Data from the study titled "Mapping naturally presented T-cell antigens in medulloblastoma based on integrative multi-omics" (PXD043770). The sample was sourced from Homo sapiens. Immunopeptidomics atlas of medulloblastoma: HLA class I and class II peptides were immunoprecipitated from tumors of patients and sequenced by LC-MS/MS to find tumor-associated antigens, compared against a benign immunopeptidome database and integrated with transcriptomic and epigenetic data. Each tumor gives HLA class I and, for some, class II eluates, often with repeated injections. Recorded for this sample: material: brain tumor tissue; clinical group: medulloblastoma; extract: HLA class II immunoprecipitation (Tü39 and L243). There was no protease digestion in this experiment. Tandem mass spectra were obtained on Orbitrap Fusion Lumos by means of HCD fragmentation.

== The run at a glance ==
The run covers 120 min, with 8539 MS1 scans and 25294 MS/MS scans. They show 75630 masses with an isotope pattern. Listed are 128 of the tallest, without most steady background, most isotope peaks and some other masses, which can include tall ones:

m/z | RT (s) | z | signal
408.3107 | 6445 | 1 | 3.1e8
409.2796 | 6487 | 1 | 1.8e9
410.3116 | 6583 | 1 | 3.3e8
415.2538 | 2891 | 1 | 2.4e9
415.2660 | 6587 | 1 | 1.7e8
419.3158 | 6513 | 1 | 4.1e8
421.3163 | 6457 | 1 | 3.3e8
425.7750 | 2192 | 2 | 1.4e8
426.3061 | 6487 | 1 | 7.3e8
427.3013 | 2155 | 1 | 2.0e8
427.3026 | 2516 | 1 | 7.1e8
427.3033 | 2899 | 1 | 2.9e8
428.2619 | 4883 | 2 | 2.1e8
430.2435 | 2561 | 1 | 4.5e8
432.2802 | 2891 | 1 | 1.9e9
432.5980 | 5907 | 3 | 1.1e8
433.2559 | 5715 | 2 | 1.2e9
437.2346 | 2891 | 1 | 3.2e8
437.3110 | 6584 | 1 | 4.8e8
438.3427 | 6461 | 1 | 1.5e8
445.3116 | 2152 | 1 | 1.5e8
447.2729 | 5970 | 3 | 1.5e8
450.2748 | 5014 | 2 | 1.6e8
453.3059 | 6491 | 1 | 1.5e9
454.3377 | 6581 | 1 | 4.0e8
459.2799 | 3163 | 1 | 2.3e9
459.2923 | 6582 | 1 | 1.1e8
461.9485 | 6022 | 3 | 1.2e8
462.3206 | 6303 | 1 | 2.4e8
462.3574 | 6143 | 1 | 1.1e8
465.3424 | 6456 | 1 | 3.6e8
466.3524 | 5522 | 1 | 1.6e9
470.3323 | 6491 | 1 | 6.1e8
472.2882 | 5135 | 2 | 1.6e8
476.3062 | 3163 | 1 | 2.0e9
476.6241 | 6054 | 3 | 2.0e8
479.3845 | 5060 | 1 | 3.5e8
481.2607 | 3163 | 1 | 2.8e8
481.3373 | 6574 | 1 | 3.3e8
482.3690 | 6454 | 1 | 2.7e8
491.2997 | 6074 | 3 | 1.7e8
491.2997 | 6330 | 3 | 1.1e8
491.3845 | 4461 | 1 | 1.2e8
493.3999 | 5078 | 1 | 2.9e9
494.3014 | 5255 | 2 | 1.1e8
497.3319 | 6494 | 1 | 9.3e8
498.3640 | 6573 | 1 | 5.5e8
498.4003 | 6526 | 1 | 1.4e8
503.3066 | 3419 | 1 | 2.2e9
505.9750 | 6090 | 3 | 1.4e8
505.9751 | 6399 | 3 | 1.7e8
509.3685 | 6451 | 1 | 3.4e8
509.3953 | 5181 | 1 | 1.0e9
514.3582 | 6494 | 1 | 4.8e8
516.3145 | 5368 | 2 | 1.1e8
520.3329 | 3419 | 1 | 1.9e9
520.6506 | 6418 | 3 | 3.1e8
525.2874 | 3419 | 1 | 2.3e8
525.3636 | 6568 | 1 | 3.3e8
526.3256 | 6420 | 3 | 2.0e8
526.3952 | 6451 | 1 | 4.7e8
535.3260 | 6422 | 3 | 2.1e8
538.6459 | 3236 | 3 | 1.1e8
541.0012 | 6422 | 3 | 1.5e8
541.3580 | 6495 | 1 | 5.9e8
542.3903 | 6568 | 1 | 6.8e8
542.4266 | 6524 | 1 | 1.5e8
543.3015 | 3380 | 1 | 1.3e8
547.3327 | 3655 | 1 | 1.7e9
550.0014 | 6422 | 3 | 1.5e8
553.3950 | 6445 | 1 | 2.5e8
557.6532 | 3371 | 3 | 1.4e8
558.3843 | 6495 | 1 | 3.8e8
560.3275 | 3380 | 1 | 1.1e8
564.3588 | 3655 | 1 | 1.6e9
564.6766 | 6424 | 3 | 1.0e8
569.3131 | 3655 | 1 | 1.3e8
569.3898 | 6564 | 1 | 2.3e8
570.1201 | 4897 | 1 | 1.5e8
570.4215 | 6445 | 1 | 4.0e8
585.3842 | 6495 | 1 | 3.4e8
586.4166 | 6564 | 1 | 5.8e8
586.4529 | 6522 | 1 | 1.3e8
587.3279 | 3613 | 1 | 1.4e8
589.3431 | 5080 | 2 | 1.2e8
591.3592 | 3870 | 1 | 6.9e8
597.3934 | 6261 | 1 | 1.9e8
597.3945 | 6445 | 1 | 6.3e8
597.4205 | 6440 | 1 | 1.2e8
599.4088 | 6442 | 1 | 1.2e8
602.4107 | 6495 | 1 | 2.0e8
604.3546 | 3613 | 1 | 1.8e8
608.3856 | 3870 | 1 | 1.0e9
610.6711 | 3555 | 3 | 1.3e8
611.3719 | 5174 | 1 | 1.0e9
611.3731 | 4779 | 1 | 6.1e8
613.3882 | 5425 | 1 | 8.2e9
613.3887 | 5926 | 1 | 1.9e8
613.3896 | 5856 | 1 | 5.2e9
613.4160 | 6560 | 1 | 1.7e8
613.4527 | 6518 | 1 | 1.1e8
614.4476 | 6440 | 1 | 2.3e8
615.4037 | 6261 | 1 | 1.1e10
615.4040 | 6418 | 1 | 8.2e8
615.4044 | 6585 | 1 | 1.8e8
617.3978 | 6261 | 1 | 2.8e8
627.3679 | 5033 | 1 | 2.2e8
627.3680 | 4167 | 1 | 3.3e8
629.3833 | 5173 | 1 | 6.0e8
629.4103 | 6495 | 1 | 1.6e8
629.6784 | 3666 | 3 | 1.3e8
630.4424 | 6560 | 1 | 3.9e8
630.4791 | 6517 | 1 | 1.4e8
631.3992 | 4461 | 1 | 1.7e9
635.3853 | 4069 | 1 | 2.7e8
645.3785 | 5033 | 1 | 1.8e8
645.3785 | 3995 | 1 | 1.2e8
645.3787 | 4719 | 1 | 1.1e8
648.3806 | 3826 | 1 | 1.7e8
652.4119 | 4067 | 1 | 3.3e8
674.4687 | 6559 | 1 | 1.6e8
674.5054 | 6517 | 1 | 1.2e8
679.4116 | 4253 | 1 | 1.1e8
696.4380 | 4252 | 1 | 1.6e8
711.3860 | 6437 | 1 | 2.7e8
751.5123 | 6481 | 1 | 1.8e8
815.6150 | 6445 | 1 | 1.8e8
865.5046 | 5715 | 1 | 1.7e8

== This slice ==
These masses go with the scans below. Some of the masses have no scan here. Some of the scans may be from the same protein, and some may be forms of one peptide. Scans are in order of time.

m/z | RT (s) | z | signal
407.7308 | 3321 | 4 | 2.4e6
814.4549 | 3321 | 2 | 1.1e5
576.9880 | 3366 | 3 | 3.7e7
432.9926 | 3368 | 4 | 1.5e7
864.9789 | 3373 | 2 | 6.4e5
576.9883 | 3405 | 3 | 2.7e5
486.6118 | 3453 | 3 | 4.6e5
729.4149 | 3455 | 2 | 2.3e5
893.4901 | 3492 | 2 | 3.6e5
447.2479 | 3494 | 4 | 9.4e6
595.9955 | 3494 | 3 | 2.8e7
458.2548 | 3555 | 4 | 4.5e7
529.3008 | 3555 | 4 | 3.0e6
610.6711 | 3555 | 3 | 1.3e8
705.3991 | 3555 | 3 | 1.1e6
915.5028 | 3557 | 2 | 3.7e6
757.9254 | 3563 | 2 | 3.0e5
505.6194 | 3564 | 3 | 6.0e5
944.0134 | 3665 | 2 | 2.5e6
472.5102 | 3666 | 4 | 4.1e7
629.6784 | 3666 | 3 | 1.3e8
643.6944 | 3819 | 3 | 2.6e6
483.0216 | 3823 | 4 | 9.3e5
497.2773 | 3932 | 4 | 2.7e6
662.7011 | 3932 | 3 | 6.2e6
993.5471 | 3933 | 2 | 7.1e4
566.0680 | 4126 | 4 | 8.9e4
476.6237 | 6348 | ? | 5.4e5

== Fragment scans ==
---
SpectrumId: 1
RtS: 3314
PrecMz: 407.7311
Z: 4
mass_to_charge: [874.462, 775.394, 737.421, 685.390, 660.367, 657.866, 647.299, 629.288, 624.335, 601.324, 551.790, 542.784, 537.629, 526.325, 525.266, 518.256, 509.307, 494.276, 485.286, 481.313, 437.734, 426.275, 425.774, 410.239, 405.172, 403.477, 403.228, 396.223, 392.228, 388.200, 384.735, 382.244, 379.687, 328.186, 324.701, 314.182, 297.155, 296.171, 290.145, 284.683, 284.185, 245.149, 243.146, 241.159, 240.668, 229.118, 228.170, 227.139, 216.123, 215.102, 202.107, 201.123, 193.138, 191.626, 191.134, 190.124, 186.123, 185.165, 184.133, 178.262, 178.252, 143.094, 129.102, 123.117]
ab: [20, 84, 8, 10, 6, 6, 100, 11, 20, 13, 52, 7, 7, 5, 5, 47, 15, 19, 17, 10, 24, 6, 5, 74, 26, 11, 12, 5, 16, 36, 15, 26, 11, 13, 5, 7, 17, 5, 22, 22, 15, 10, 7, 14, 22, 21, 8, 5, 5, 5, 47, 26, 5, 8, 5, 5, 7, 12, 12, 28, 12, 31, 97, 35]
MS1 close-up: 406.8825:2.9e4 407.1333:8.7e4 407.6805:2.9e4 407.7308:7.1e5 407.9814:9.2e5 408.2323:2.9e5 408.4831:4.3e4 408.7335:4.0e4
Ions assigned:
  290.145 y2 +RD
  405.172 y3 +D
  518.256 y4 +L
  647.299 y5 +E
  775.394 y6 +K
  388.200 y6^2
  874.462 y7 +V
  437.734 y7^2
  494.276 y8^2 +L
  551.790 y9^2 +D
  601.324 y10^2 +V
  657.866 y11^2 +I
  314.182 b3 +QGK
  629.288 y5-H2O
  379.687 y6-NH3^2
  542.784 y9-H2O^2
  296.171 b3-H2O
  297.155 b3-NH3
  410.239 b4-NH3
  509.307 b5-NH3
  624.335 b6-NH3
  737.421 b7-NH3
  403.228 precursor-H2O^4
  403.477 precursor-NH3^4
  186.123 int(GK)
  201.123 int(DL-CO)
  215.102 int(VD)
  228.170 int(VK)
  229.118 int(DL)
  328.186 int(IVD)
Putative peptide: QGKIVDLVKELDRD [99%]

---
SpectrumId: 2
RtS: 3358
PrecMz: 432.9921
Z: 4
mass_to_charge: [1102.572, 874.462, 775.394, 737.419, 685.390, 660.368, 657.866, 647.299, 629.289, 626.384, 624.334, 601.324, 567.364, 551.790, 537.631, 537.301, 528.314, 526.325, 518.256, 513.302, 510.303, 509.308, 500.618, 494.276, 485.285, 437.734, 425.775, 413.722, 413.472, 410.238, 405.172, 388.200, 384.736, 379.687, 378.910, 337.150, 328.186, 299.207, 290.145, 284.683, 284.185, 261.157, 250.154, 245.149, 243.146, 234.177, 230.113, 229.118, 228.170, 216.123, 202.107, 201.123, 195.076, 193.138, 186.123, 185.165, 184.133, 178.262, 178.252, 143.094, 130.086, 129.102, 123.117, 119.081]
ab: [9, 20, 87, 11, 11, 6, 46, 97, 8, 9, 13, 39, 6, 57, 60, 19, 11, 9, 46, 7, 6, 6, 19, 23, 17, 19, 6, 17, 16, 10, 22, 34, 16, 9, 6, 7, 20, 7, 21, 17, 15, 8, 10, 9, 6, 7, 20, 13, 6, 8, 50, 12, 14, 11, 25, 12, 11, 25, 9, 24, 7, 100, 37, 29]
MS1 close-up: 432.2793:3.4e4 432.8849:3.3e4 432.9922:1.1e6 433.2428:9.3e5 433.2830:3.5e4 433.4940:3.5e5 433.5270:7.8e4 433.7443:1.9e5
Compared with scan 1, this peptide measures about 101.04 Da heavier. Recurring here: that scan's y6, y6^2, y7, y7^2, y8^2, y9^2, y10^2 and y11^2.
Ions assigned:
  290.145 y2 +RD
  405.172 y3 +D
  518.256 y4 +L
  647.299 y5 +E
  775.394 y6 +K
  388.200 y6^2
  874.462 y7 +V
  437.734 y7^2
  494.276 y8^2 +L
  1102.572 y9 +D
  551.790 y9^2
  601.324 y10^2 +V
  657.866 y11^2 +I
  500.618 y13^3 +GK
  230.113 b2 +TQ
  528.314 b5 +GKI
  629.289 y5-H2O
  379.687 y6-NH3^2
  510.303 b5-H2O
  186.123 int(GK)
  201.123 int(DL-CO)
  228.170 int(VK)
  229.118 int(DL)
  299.207 int(GKI)
  328.186 int(IVD)
Putative peptide: TQGKIVDLVKELDRD [99%]

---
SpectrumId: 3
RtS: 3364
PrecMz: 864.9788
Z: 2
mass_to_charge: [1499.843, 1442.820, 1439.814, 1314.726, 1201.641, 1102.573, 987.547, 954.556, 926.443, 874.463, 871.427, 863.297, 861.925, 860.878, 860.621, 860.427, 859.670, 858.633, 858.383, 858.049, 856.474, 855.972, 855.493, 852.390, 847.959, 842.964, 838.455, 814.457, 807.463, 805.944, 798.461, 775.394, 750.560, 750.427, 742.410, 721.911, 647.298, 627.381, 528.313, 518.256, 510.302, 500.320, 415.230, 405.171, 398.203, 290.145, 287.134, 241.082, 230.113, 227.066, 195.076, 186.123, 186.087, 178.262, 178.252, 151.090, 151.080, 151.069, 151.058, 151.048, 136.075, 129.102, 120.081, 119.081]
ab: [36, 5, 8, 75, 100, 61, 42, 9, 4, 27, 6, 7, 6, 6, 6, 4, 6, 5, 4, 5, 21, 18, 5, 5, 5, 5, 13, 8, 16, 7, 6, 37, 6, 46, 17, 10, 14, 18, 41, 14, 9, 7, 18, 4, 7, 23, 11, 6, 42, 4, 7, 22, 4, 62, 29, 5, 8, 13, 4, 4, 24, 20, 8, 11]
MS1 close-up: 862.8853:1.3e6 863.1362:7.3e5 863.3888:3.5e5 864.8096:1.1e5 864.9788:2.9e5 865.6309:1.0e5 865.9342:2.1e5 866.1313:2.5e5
Same neutral mass as scan 2, at another charge and at about the same time. Shared peaks include scan 2's b5, y2, y3, y4, y5, y6, y7 and y9.
Ions assigned:
  290.145 y2 +RD
  405.171 y3 +D
  518.256 y4 +L
  647.298 y5 +E
  775.394 y6 +K
  874.463 y7 +V
  987.547 y8 +L
  1102.573 y9 +D
  1201.641 y10 +V
  1314.726 y11 +I
  1442.820 y12 +K
  721.911 y12^2
  1499.843 y13 +G
  750.427 y13^2
  814.457 y14^2 +Q
  230.113 b2 +TQ
  287.134 b3 +G
  415.230 b4 +K
  528.313 b5 +I
  627.381 b6 +V
  742.410 b7 +D
  855.493 b8 +L
  954.556 b9 +V
  1439.814 b13
  798.461 b14^2 +R
  805.944 y14-NH3^2
  398.203 b4-NH3
  510.302 b5-H2O
  500.320 a5
  855.972 precursor-H2O^2
  186.087 int(QG)
  186.123 int(GK)
  856.474 precursor-H2O^2 isotope
Putative peptide: TQGKIVDLVKELDRD [99%]

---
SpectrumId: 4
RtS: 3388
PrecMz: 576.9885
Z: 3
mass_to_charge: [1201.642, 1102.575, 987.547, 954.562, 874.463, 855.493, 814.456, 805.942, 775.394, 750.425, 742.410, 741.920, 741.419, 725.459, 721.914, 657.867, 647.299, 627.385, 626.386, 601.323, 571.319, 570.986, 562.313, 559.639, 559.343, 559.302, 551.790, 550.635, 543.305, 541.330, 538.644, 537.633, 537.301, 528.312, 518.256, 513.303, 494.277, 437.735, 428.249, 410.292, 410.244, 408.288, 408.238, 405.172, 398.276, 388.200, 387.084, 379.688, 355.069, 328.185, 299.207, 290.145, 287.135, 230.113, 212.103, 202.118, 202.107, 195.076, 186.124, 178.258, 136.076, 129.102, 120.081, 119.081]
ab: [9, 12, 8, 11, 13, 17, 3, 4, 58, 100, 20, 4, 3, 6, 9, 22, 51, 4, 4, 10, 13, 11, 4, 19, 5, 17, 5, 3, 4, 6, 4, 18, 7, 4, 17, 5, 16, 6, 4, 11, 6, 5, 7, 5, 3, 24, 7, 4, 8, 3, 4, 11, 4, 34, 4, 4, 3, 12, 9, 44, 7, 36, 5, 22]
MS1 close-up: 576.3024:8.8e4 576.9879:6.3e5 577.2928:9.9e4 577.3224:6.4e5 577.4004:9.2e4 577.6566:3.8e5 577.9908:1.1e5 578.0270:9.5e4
The same neutral mass as scan 3, at another charge and at about the same time. Shared peaks include scan 3's y6, y7, y8, y9, y10, y12^2, y13^2 and y14^2.
Ions assigned:
  290.145 y2 +RD
  405.172 y3 +D
  518.256 y4 +L
  647.299 y5 +E
  775.394 y6 +K
  388.200 y6^2
  874.463 y7 +V
  437.735 y7^2
  987.547 y8 +L
  494.277 y8^2
  1102.575 y9 +D
  551.790 y9^2
  1201.642 y10 +V
  601.323 y10^2
  657.867 y11^2 +I
  721.914 y12^2 +K
  750.425 y13^2 +G
  814.456 y14^2 +Q
  543.305 y14^3
  230.113 b2 +TQ
  287.135 b3 +G
  528.312 b5 +KI
  627.385 b6 +V
  742.410 b7 +D
  855.493 b8 +L
  428.249 b8^2
  954.562 b9 +V
  379.688 y6-NH3^2
  741.419 y13-H2O^2
  805.942 y14-NH3^2
  212.103 b2-H2O
  202.118 a2
  570.986 precursor-H2O^3
  186.124 int(GK)
  299.207 int(GKI)
  328.185 int(IVD)
  398.276 int(GKIV)
  571.319 precursor-H2O^3 isotope
  741.920 y13-H2O^2 isotope
Putative peptide: TQGKIVDLVKELDRD [99%]

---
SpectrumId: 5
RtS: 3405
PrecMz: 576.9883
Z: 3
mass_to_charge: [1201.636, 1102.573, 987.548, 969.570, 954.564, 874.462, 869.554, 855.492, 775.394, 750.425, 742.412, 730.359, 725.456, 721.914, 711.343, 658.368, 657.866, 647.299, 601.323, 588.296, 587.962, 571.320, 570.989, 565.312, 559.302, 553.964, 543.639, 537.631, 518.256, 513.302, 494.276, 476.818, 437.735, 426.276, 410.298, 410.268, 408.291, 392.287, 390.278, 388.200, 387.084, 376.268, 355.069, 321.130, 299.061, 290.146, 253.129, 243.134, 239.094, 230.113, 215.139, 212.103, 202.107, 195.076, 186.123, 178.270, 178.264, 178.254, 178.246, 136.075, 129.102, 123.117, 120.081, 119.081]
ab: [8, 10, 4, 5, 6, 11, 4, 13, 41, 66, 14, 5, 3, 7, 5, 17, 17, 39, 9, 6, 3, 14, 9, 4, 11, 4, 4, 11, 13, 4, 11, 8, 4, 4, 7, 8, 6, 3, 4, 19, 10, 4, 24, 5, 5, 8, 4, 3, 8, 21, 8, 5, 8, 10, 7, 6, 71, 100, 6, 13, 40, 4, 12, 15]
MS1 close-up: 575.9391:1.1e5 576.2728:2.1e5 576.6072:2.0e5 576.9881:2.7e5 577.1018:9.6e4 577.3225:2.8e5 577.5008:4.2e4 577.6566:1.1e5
Same neutral mass as scan 3, at another charge. Recurring here: scan 3's y5, y6, y7, y8, y9, y10, y12^2 and y13^2.
Ions assigned:
  290.146 y2 +RD
  518.256 y4 +LD
  647.299 y5 +E
  775.394 y6 +K
  388.200 y6^2
  874.462 y7 +V
  437.735 y7^2
  987.548 y8 +L
  494.276 y8^2
  1102.573 y9 +D
  1201.636 y10 +V
  601.323 y10^2
  657.866 y11^2 +I
  721.914 y12^2 +K
  750.425 y13^2 +G
  230.113 b2 +TQ
  742.412 b7
  855.492 b8 +L
  954.564 b9 +V
  212.103 b2-H2O
  570.989 precursor-H2O^3
  186.123 int(GK)
  215.139 int(EL-CO)
  243.134 int(EL)
  571.320 precursor-H2O^3 isotope
  658.368 y11^2 isotope
Putative peptide: TQGKIVDLVKELDRD [99%]

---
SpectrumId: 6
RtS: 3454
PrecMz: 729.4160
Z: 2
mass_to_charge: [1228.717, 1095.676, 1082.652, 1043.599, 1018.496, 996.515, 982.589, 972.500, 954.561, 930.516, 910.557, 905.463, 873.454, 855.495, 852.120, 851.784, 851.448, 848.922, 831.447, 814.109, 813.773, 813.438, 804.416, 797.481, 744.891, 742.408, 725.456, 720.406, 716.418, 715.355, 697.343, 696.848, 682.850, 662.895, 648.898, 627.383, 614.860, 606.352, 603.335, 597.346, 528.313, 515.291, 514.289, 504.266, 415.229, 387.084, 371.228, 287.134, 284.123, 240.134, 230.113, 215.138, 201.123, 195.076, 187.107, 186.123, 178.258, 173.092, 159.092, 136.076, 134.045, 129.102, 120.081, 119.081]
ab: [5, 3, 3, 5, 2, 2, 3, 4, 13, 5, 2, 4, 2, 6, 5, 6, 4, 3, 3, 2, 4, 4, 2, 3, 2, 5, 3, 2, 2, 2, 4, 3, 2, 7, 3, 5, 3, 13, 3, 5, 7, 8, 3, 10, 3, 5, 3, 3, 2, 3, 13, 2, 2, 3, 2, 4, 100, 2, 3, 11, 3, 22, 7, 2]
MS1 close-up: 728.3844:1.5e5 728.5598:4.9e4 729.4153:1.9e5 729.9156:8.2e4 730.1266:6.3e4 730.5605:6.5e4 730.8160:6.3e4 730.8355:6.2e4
Compared with scan 2, the neutral mass is about 271.12 Da lighter. The peaks in common include that scan's b2 and b5. Moved by the same mass: that scan's y3 to 134.045 (y1 here), y6 to 504.266 (y4 here), y7 to 603.335 (y5 here), y9 to 831.447 (y7 here).
Ions assigned:
  134.045 y1 +D
  504.266 y4 +KEL
  603.335 y5 +V
  716.418 y6 +L
  831.447 y7 +D
  930.516 y8 +V
  1043.599 y9 +I
  1228.717 y11 +GK
  614.860 y11^2
  230.113 b2 +TQ
  287.134 b3 +G
  415.229 b4 +K
  528.313 b5 +I
  627.383 b6 +V
  742.408 b7 +D
  855.495 b8 +L
  954.561 b9 +V
  1082.652 b10 +K
  606.352 b11^2 +E
  662.895 b12^2 +L
  813.438 y7-H2O
  597.346 b11-H2O^2
  720.406 precursor-H2O^2
  371.228 int(KEL)
Putative peptide: TQGKIVDLVKELD [99%]

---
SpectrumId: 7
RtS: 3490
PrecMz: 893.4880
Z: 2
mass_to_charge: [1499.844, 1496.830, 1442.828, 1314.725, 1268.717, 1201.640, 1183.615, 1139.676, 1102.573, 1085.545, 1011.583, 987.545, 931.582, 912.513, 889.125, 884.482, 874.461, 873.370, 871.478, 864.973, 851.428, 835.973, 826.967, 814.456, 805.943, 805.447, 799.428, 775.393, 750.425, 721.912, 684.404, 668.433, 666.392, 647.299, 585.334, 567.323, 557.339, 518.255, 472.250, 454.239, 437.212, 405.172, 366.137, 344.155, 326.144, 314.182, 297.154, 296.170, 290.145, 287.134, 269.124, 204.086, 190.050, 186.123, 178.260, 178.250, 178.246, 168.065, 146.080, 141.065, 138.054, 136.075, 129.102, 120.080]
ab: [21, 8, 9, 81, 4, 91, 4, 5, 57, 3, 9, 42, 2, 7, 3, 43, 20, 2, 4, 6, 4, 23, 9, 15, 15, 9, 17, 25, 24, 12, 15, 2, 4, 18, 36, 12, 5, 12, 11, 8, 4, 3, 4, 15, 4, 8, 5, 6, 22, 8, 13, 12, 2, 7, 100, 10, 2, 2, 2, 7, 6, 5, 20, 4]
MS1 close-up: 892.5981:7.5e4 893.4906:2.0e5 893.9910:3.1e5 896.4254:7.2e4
Against scan 4, the neutral mass is about 57.02 Da heavier. The peaks in common include that scan's y6, y7, y8, y9, y10, y12^2, y13^2 and y14^2. Shifted by that mass: that scan's b2 to 287.134 (b3 here), b3 to 344.155 (b4 here), b5 to 585.334 (b6 here), b6 to 684.404 (b7 here), b7 to 799.428 (b8 here).
Ions assigned:
  290.145 y2 +RD
  405.172 y3 +D
  518.255 y4 +L
  647.299 y5 +E
  775.393 y6 +K
  874.461 y7 +V
  987.545 y8 +L
  1102.573 y9 +D
  1201.640 y10 +V
  1314.725 y11 +I
  1442.828 y12 +K
  721.912 y12^2
  1499.844 y13 +G
  750.425 y13^2
  814.456 y14^2 +Q
  864.973 y15^2 +T
  287.134 b3 +GTQ
  344.155 b4 +G
  472.250 b5 +K
  585.334 b6 +I
  684.404 b7 +V
  799.428 b8 +D
  912.513 b9 +L
  1011.583 b10 +V
  1139.676 b11 +K
  1268.717 b12 +E
  1496.830 b14 +LD
  826.967 b15^2 +R
  1085.545 y9-NH3
  805.447 y14-H2O^2
  805.943 y14-NH3^2
  141.065 b2-H2O
  269.124 b3-H2O
  326.144 b4-H2O
  454.239 b5-H2O
  567.323 b6-H2O
  666.392 b7-H2O
  557.339 a6
  884.482 precursor-H2O^2
  186.123 int(GK)
  314.182 int(QGK)
Putative peptide: GTQGKIVDLVKELDRD [99%]

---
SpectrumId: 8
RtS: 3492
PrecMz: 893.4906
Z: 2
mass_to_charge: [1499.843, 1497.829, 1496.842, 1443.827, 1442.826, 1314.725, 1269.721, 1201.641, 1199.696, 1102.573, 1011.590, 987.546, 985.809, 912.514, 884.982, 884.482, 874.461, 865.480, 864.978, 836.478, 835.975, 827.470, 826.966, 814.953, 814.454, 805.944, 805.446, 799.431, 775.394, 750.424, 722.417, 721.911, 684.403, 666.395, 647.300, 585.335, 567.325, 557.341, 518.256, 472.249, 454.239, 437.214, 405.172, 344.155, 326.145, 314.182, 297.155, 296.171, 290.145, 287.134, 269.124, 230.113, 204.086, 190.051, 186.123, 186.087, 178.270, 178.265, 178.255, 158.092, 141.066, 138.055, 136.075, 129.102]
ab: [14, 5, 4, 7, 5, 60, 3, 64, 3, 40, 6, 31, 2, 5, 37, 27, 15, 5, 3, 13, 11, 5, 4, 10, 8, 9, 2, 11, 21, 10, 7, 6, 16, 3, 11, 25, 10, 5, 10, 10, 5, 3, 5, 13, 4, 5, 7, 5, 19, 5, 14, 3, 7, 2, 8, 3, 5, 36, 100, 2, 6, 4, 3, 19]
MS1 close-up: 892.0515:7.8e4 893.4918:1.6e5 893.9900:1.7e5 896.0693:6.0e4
Same precursor as scan 7 and at about the same time. The peaks in common include that scan's y10, y11, y12, y12^2, y13, y13^2, y14^2 and y15^2.
Ions assigned:
  290.145 y2 +RD
  405.172 y3 +D
  518.256 y4 +L
  647.300 y5 +E
  775.394 y6 +K
  874.461 y7 +V
  987.546 y8 +L
  1102.573 y9 +D
  1201.641 y10 +V
  1314.725 y11 +I
  1442.826 y12 +K
  721.911 y12^2
  1499.843 y13 +G
  750.424 y13^2
  814.454 y14^2 +Q
  864.978 y15^2 +T
  287.134 b3 +GTQ
  344.155 b4 +G
  472.249 b5 +K
  585.335 b6 +I
  684.403 b7 +V
  799.431 b8 +D
  912.514 b9 +L
  1011.590 b10 +V
  1496.842 b14
  826.966 b15^2 +R
  805.446 y14-H2O^2
  805.944 y14-NH3^2
  141.066 b2-H2O
  269.124 b3-H2O
  326.145 b4-H2O
  454.239 b5-H2O
  567.325 b6-H2O
  666.395 b7-H2O
  557.341 a6
  884.482 precursor-H2O^2
  884.982 precursor-NH3^2
  158.092 int(QG-CO)
  186.087 int(QG)
  186.123 int(GK)
  230.113 int(TQ)
  314.182 int(QGK)
  722.417 y12^2 isotope
  814.953 y14^2 isotope
  827.470 b15^2 isotope
  865.480 y15^2 isotope
  1443.827 y12 isotope
Putative peptide: GTQGKIVDLVKELDRD [99%]

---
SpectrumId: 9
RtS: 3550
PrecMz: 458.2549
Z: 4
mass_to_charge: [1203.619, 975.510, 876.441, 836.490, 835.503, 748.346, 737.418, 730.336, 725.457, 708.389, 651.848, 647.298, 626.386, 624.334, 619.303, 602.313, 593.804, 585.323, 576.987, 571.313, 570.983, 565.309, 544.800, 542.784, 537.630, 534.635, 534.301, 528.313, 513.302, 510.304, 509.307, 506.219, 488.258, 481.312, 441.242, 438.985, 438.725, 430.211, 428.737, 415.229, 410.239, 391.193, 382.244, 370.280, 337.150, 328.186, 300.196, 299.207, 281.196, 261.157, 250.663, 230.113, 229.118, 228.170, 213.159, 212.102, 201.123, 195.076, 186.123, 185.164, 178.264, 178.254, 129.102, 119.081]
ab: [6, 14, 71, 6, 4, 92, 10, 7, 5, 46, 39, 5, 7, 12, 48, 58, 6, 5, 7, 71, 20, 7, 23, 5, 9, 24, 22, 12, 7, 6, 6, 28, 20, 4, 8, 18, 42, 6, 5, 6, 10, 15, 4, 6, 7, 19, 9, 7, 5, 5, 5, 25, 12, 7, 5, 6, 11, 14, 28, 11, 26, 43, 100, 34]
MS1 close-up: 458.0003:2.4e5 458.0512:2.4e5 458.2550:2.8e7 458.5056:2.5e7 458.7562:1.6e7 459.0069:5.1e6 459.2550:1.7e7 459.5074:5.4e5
Relative to scan 4, this peptide measures about 101.05 Da heavier. Recurring here: that scan's b2 and b5. Moved by the same mass: scan 4's y2 to 391.193 (y3 here), y3 to 506.219 (y4 here), y4 to 619.303 (y5 here), y5 to 748.346 (y6 here), y6 to 876.441 (y7 here).
Ions assigned:
  391.193 y3 +RDT
  506.219 y4 +D
  619.303 y5 +L
  748.346 y6 +E
  876.441 y7 +K
  438.725 y7^2
  975.510 y8 +V
  488.258 y8^2
  544.800 y9^2 +L
  1203.619 y10 +D
  602.313 y10^2
  651.848 y11^2 +V
  708.389 y12^2 +I
  534.301 y14^3 +GK
  576.987 y15^3 +Q
  230.113 b2 +TQ
  415.229 b4 +GK
  528.313 b5 +I
  570.983 b15^3
  730.336 y6-H2O
  430.211 y7-NH3^2
  593.804 y10-NH3^2
  212.102 b2-H2O
  510.304 b5-H2O
  185.164 int(IV-CO)
  186.123 int(GK)
  201.123 int(DL-CO)
  213.159 int(IV)
  228.170 int(VK)
  229.118 int(DL)
  299.207 int(GKI)
  328.186 int(IVD)
  534.635 y14^3 isotope
Putative peptide: TQGKIVDLVKELDRDT [99%]

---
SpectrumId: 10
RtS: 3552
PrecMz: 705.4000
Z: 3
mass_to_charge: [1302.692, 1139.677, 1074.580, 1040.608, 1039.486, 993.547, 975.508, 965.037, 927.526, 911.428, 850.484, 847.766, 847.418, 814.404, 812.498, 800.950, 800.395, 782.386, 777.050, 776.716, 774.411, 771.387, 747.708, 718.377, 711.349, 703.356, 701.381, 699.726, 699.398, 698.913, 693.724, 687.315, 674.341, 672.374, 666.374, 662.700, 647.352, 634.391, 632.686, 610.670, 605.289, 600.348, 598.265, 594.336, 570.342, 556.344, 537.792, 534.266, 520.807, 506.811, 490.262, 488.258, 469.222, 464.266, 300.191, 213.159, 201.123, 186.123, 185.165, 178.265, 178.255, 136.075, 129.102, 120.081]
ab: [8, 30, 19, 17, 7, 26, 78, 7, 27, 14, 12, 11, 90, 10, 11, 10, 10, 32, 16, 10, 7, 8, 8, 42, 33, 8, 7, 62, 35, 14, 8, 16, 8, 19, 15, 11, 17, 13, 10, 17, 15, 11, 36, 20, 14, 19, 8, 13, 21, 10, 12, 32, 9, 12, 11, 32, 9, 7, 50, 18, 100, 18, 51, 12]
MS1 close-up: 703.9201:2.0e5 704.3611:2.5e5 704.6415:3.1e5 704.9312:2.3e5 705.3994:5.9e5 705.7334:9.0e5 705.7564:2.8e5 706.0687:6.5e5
Ions assigned:
  490.262 y4
  605.289 y5 +D
  718.377 y6 +L
  847.418 y7 +E
  975.508 y8 +K
  488.258 y8^2
  1074.580 y9 +V
  537.792 y9^2
  594.336 y10^2 +L
  1302.692 y11 +D
  701.381 y12^2 +V
  850.484 y15^2 +GKI
  965.037 y17^2 +TQ
  993.547 y18^2 +G
  662.700 y18^3
  186.123 b2 +KG
  600.348 b6
  812.498 b8 +IV
  927.526 b9 +D
  464.266 b9^2
  1040.608 b10 +L
  520.807 b10^2
  1139.677 b11 +V
  570.342 b11^2
  634.391 b12^2 +K
  698.913 b13^2 +E
  201.123 y2-H2O
  699.398 precursor-H2O^3
  699.726 precursor-NH3^3
  185.165 int(IV-CO)
  213.159 int(IV)
Putative peptide: KGTQGKIVDLVKELDRDTV [99%]

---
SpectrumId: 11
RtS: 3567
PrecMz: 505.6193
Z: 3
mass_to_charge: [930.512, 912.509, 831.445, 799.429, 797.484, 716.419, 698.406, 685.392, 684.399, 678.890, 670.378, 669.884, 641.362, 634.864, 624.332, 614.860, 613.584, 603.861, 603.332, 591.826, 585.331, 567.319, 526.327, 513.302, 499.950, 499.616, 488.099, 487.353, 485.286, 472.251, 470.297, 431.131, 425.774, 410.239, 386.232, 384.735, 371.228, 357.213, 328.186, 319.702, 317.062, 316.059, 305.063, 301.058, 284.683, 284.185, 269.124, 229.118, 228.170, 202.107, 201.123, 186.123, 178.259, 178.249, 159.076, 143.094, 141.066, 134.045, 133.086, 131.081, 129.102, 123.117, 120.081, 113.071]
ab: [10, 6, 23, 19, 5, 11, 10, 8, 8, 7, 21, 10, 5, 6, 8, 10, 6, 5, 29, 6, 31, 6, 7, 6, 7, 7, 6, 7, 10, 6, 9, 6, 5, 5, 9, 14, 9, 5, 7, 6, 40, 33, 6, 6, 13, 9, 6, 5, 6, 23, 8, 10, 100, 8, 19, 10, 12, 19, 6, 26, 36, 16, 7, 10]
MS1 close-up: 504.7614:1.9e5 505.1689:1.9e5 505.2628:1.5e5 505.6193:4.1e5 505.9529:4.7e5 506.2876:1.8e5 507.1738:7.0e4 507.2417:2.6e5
Against scan 6, the neutral mass is about 57.02 Da heavier. The peaks in common include that scan's y1, y5, y6, y7, y8 and y11^2. Shifted by that mass: scan 6's b4 to 472.251 (b5 here), b5 to 585.331 (b6 here), b6 to 684.399 (b7 here), b7 to 799.429 (b8 here), b8 to 912.509 (b9 here).
Ions assigned:
  134.045 y1 +D
  603.332 y5
  716.419 y6 +L
  831.445 y7 +D
  930.512 y8 +V
  614.860 y11^2 +GKI
  678.890 y12^2 +Q
  159.076 b2 +GT
  472.251 b5 +QGK
  585.331 b6 +I
  684.399 b7 +V
  799.429 b8 +D
  912.509 b9 +L
  634.864 b12^2 +VKE
  229.118 y2-H2O
  698.406 y6-H2O
  669.884 y12-H2O^2
  670.378 y12-NH3^2
  141.066 b2-H2O
  269.124 b3-H2O
  567.319 b6-H2O
  131.081 a2
  499.616 precursor-H2O^3
  328.186 int(IVD)
  357.213 int(VKE)
  371.228 int(KEL)
  470.297 int(LVKE)
  499.950 precursor-H2O^3 isotope
Putative peptide: GTQGKIVDLVKELD [99%]

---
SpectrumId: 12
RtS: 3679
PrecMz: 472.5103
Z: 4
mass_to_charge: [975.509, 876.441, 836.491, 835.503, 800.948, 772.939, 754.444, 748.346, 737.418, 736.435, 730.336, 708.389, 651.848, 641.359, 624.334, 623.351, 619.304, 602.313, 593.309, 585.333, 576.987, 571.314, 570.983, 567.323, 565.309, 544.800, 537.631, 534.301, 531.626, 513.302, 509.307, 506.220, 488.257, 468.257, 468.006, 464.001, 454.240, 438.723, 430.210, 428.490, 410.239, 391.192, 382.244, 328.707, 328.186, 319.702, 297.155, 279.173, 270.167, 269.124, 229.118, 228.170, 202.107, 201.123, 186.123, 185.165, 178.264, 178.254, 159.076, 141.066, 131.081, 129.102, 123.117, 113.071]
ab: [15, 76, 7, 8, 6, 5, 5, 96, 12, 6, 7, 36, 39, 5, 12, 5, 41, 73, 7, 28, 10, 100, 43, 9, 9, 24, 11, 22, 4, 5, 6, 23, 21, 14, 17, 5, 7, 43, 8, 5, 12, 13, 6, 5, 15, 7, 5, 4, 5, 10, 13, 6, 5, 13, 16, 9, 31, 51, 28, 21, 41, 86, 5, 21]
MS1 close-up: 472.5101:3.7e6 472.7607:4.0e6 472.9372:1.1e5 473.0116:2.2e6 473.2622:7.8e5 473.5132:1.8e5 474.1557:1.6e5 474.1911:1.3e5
Against scan 9, the neutral mass is about 57.02 Da heavier. Recurring here: that scan's y8, y8^2, y9^2, y10^2, y11^2, y12^2, y14^3 and y15^3. Moved by the same mass: scan 9's b5 to 585.333 (b6 here).
Ions assigned:
  391.192 y3 +RDT
  506.220 y4 +D
  619.304 y5 +L
  748.346 y6 +E
  876.441 y7 +K
  438.723 y7^2
  975.509 y8 +V
  488.257 y8^2
  544.800 y9^2 +L
  602.313 y10^2 +D
  651.848 y11^2 +V
  708.389 y12^2 +I
  800.948 y14^2 +GK
  534.301 y14^3
  576.987 y15^3 +Q
  159.076 b2 +GT
  585.333 b6
  730.336 y6-H2O
  430.210 y7-NH3^2
  593.309 y10-H2O^2
  141.066 b2-H2O
  269.124 b3-H2O
  454.240 b5-H2O
  567.323 b6-H2O
  131.081 a2
  468.006 precursor-H2O^4
  468.257 precursor-NH3^4
  186.123 int(GK)
  201.123 int(DL-CO)
  228.170 int(VK)
  229.118 int(DL)
  328.186 int(IVD)
Putative peptide: GTQGKIVDLVKELDRDT [99%]

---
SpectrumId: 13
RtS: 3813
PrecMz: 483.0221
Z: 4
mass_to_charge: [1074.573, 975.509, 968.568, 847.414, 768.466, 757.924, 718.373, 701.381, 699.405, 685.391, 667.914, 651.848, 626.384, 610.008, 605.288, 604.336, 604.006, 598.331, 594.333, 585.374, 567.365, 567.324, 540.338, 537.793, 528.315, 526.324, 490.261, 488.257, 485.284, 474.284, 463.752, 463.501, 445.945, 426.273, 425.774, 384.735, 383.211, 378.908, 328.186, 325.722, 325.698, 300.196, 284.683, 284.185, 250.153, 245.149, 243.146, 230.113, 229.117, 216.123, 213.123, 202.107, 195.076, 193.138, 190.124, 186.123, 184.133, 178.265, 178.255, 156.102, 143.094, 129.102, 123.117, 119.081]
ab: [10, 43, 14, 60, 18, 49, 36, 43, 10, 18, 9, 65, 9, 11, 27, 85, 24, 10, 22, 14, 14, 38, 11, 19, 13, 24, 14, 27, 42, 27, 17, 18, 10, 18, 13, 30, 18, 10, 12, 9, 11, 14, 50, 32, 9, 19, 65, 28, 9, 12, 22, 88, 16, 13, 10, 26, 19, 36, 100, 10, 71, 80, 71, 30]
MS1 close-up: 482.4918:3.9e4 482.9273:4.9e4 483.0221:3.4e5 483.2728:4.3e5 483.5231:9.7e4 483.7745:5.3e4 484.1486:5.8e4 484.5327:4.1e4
Relative to scan 9, the neutral mass is about 99.07 Da heavier. Recurring here: scan 9's b2 and b5. Moved by the same mass: that scan's y3 to 490.261 (y4 here), y4 to 605.288 (y5 here), y5 to 718.373 (y6 here), y6 to 847.414 (y7 here), y7 to 975.509 (y8 here).
Ions assigned:
  490.261 y4
  605.288 y5 +D
  718.373 y6 +L
  847.414 y7 +E
  975.509 y8 +K
  488.257 y8^2
  1074.573 y9 +V
  537.793 y9^2
  594.333 y10^2 +L
  651.848 y11^2 +D
  701.381 y12^2 +V
  757.924 y13^2 +I
  567.324 y15^3 +GK
  610.008 y16^3 +Q
  230.113 b2 +TQ
  528.315 b5 +GKI
  328.186 int(IVD)
Putative peptide: TQGKIVDLVKELDRDTV [99%]

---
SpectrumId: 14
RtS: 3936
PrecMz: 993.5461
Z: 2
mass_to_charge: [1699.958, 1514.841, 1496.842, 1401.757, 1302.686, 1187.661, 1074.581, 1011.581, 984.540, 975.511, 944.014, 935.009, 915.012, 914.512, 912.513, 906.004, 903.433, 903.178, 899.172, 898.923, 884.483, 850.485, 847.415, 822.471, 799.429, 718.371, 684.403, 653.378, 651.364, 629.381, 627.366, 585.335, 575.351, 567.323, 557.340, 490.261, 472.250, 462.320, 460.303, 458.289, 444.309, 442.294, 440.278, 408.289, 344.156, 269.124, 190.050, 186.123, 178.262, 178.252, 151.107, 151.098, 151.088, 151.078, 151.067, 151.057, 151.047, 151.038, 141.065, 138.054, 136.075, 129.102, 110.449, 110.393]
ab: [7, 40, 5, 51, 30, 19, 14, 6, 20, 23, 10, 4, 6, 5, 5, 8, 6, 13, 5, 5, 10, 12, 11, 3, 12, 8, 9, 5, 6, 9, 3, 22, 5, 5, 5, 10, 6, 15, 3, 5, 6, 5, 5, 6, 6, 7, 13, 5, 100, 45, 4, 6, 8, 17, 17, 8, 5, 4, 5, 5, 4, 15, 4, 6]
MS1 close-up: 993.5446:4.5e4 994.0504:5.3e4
Compared with scan 13, this peptide measures about 57.02 Da heavier. The peaks in common include scan 13's y4, y6, y7, y8 and y9. Shifted by that mass: scan 13's b5 to 585.335 (b6 here).
Ions assigned:
  490.261 y4
  718.371 y6 +LD
  847.415 y7 +E
  975.511 y8 +K
  1074.581 y9 +V
  1187.661 y10 +L
  1302.686 y11 +D
  1401.757 y12 +V
  1514.841 y13 +I
  1699.958 y15 +GK
  850.485 y15^2
  914.512 y16^2 +Q
  344.156 b4
  472.250 b5 +K
  585.335 b6 +I
  684.403 b7 +V
  799.429 b8 +D
  912.513 b9 +L
  1011.581 b10 +V
  1496.842 b14
  884.483 b16^2 +RD
  935.009 b17^2 +T
  906.004 y16-NH3^2
  141.065 b2-H2O
  269.124 b3-H2O
  567.323 b6-H2O
  557.340 a6
  984.540 precursor-H2O^2
  186.123 int(GK)
  915.012 y16^2 isotope
Putative peptide: GTQGKIVDLVKELDRDTV [99%]

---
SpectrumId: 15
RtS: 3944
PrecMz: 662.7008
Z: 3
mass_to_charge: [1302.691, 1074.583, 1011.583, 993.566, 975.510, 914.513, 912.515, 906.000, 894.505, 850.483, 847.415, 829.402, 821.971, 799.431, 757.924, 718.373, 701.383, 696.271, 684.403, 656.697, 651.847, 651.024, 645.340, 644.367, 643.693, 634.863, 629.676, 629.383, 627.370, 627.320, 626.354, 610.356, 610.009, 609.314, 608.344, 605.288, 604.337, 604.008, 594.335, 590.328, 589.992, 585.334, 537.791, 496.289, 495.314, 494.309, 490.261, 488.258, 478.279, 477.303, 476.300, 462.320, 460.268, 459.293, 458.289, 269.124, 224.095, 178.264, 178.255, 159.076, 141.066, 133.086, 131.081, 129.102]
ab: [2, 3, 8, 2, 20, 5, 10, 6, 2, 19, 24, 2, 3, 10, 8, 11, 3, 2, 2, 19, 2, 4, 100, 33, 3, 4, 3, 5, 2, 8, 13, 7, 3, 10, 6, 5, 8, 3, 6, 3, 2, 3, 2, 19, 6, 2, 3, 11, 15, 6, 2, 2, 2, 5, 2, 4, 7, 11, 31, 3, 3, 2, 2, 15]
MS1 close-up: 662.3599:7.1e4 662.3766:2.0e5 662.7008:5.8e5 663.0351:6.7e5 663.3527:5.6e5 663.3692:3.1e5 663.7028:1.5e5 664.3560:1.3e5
The same neutral mass as scan 14, at another charge and at about the same time. Shared peaks include that scan's y4, y6, y7, y8, y9, y11, y15^2 and y16^2.
Ions assigned:
  490.261 y4
  605.288 y5 +D
  718.373 y6 +L
  847.415 y7 +E
  975.510 y8 +K
  488.258 y8^2
  1074.583 y9 +V
  537.791 y9^2
  594.335 y10^2 +L
  1302.691 y11 +D
  651.847 y11^2
  701.383 y12^2 +V
  757.924 y13^2 +I
  821.971 y14^2 +K
  850.483 y15^2 +G
  914.513 y16^2 +Q
  610.009 y16^3
  643.693 y17^3 +T
  159.076 b2 +GT
  585.334 b6
  684.403 b7 +V
  799.431 b8 +D
  912.515 b9 +L
  1011.583 b10 +V
  634.863 b12^2 +KE
  829.402 y7-H2O
  906.000 y16-NH3^2
  141.066 b2-H2O
  269.124 b3-H2O
  894.505 b9-H2O
  993.566 b10-H2O
  626.354 b12-NH3^2
  131.081 a2
  656.697 precursor-H2O^3
Putative peptide: GTQGKIVDLVKELDRDTV [99%]

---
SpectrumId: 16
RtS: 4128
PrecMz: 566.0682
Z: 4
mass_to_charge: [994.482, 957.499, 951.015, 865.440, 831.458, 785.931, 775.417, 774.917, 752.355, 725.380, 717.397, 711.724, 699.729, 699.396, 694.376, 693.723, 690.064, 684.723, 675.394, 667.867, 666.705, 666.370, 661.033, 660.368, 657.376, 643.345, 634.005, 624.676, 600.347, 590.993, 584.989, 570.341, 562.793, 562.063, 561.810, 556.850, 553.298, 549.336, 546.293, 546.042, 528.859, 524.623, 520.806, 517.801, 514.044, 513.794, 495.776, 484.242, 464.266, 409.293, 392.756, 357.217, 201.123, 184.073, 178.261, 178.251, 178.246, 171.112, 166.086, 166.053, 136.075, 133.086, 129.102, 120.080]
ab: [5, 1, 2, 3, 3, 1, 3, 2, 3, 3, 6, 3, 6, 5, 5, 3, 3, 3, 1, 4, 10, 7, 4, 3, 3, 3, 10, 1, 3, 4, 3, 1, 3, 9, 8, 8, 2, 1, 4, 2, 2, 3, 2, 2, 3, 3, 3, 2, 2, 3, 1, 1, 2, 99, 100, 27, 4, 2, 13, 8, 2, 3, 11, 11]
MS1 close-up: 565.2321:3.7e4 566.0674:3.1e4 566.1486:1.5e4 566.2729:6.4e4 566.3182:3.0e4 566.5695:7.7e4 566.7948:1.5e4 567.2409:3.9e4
Compared with scan 10, the neutral mass is about 147.07 Da heavier. Recurring here: that scan's b6, b9^2, b10^2 and b11^2. Moved by the same mass, divided by the ion's charge: that scan's y5 to 752.355 (y6 here), y6 to 865.440 (y7 here), y7 to 994.482 (y8 here), y10^2 to 667.867 (y11^2 here), y12^2 to 774.917 (y13^2 here).
Ions assigned:
  166.086 y1 +F
  752.355 y6
  865.440 y7 +L
  994.482 y8 +E
  667.867 y11^2 +LVK
  725.380 y12^2 +D
  774.917 y13^2 +V
  831.458 y14^2 +I
  711.724 y19^3
  600.347 b6
  357.217 b7^2 +I
  464.266 b9^2 +VD
  520.806 b10^2 +L
  570.341 b11^2 +V
  666.370 b18^3
  699.396 b19^3 +V
  561.810 precursor-NH3^4
  120.080 F immonium
  562.063 precursor-NH3^4 isotope
  666.705 b18^3 isotope
  699.729 b19^3 isotope
Putative peptide: KGTQGKIVDLVKELDRDTVF [99%]

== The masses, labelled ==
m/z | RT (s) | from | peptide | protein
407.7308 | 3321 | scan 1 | QGKIVDLVKELDRD | SERPINA1
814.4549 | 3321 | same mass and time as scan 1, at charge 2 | QGKIVDLVKELDRD | SERPINA1
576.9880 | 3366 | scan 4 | TQGKIVDLVKELDRD | SERPINA1
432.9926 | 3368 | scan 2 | TQGKIVDLVKELDRD | SERPINA1
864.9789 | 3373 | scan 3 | TQGKIVDLVKELDRD | SERPINA1
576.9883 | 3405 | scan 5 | TQGKIVDLVKELDRD | SERPINA1
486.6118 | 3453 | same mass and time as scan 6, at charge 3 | TQGKIVDLVKELD | SERPINA1
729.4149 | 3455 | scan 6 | TQGKIVDLVKELD | SERPINA1
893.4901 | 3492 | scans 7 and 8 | GTQGKIVDLVKELDRD | SERPINA1
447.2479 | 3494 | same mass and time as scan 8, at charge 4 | GTQGKIVDLVKELDRD | SERPINA1
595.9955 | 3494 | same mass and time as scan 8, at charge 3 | GTQGKIVDLVKELDRD | SERPINA1
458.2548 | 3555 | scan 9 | TQGKIVDLVKELDRDT | SERPINA1
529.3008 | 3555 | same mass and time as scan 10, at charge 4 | KGTQGKIVDLVKELDRDTV | SERPINA1
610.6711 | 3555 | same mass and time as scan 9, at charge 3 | TQGKIVDLVKELDRDT | SERPINA1
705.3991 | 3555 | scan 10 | KGTQGKIVDLVKELDRDTV | SERPINA1
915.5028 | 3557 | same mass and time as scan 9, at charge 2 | TQGKIVDLVKELDRDT | SERPINA1
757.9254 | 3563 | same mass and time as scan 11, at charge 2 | GTQGKIVDLVKELD | SERPINA1
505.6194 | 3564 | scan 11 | GTQGKIVDLVKELD | SERPINA1
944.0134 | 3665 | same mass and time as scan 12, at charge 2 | GTQGKIVDLVKELDRDT | SERPINA1
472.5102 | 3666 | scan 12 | GTQGKIVDLVKELDRDT | SERPINA1
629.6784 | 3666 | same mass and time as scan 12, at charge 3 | GTQGKIVDLVKELDRDT | SERPINA1
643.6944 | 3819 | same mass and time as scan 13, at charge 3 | TQGKIVDLVKELDRDTV | SERPINA1
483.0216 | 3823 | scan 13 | TQGKIVDLVKELDRDTV | SERPINA1
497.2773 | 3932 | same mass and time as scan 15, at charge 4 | GTQGKIVDLVKELDRDTV | SERPINA1
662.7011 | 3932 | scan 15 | GTQGKIVDLVKELDRDTV | SERPINA1
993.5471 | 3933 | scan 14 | GTQGKIVDLVKELDRDTV | SERPINA1
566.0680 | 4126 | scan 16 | KGTQGKIVDLVKELDRDTVF | SERPINA1
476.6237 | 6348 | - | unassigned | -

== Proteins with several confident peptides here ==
- Scans 1, 2, 3, 4, 5, 6, 7, 8, 9, 10, 11, 12, 13, 14, 15 and 16: 11 peptides of Alpha-1-antitrypsin (SERPINA1, P01009). These scans cover residues 187-206 of its 418 residues.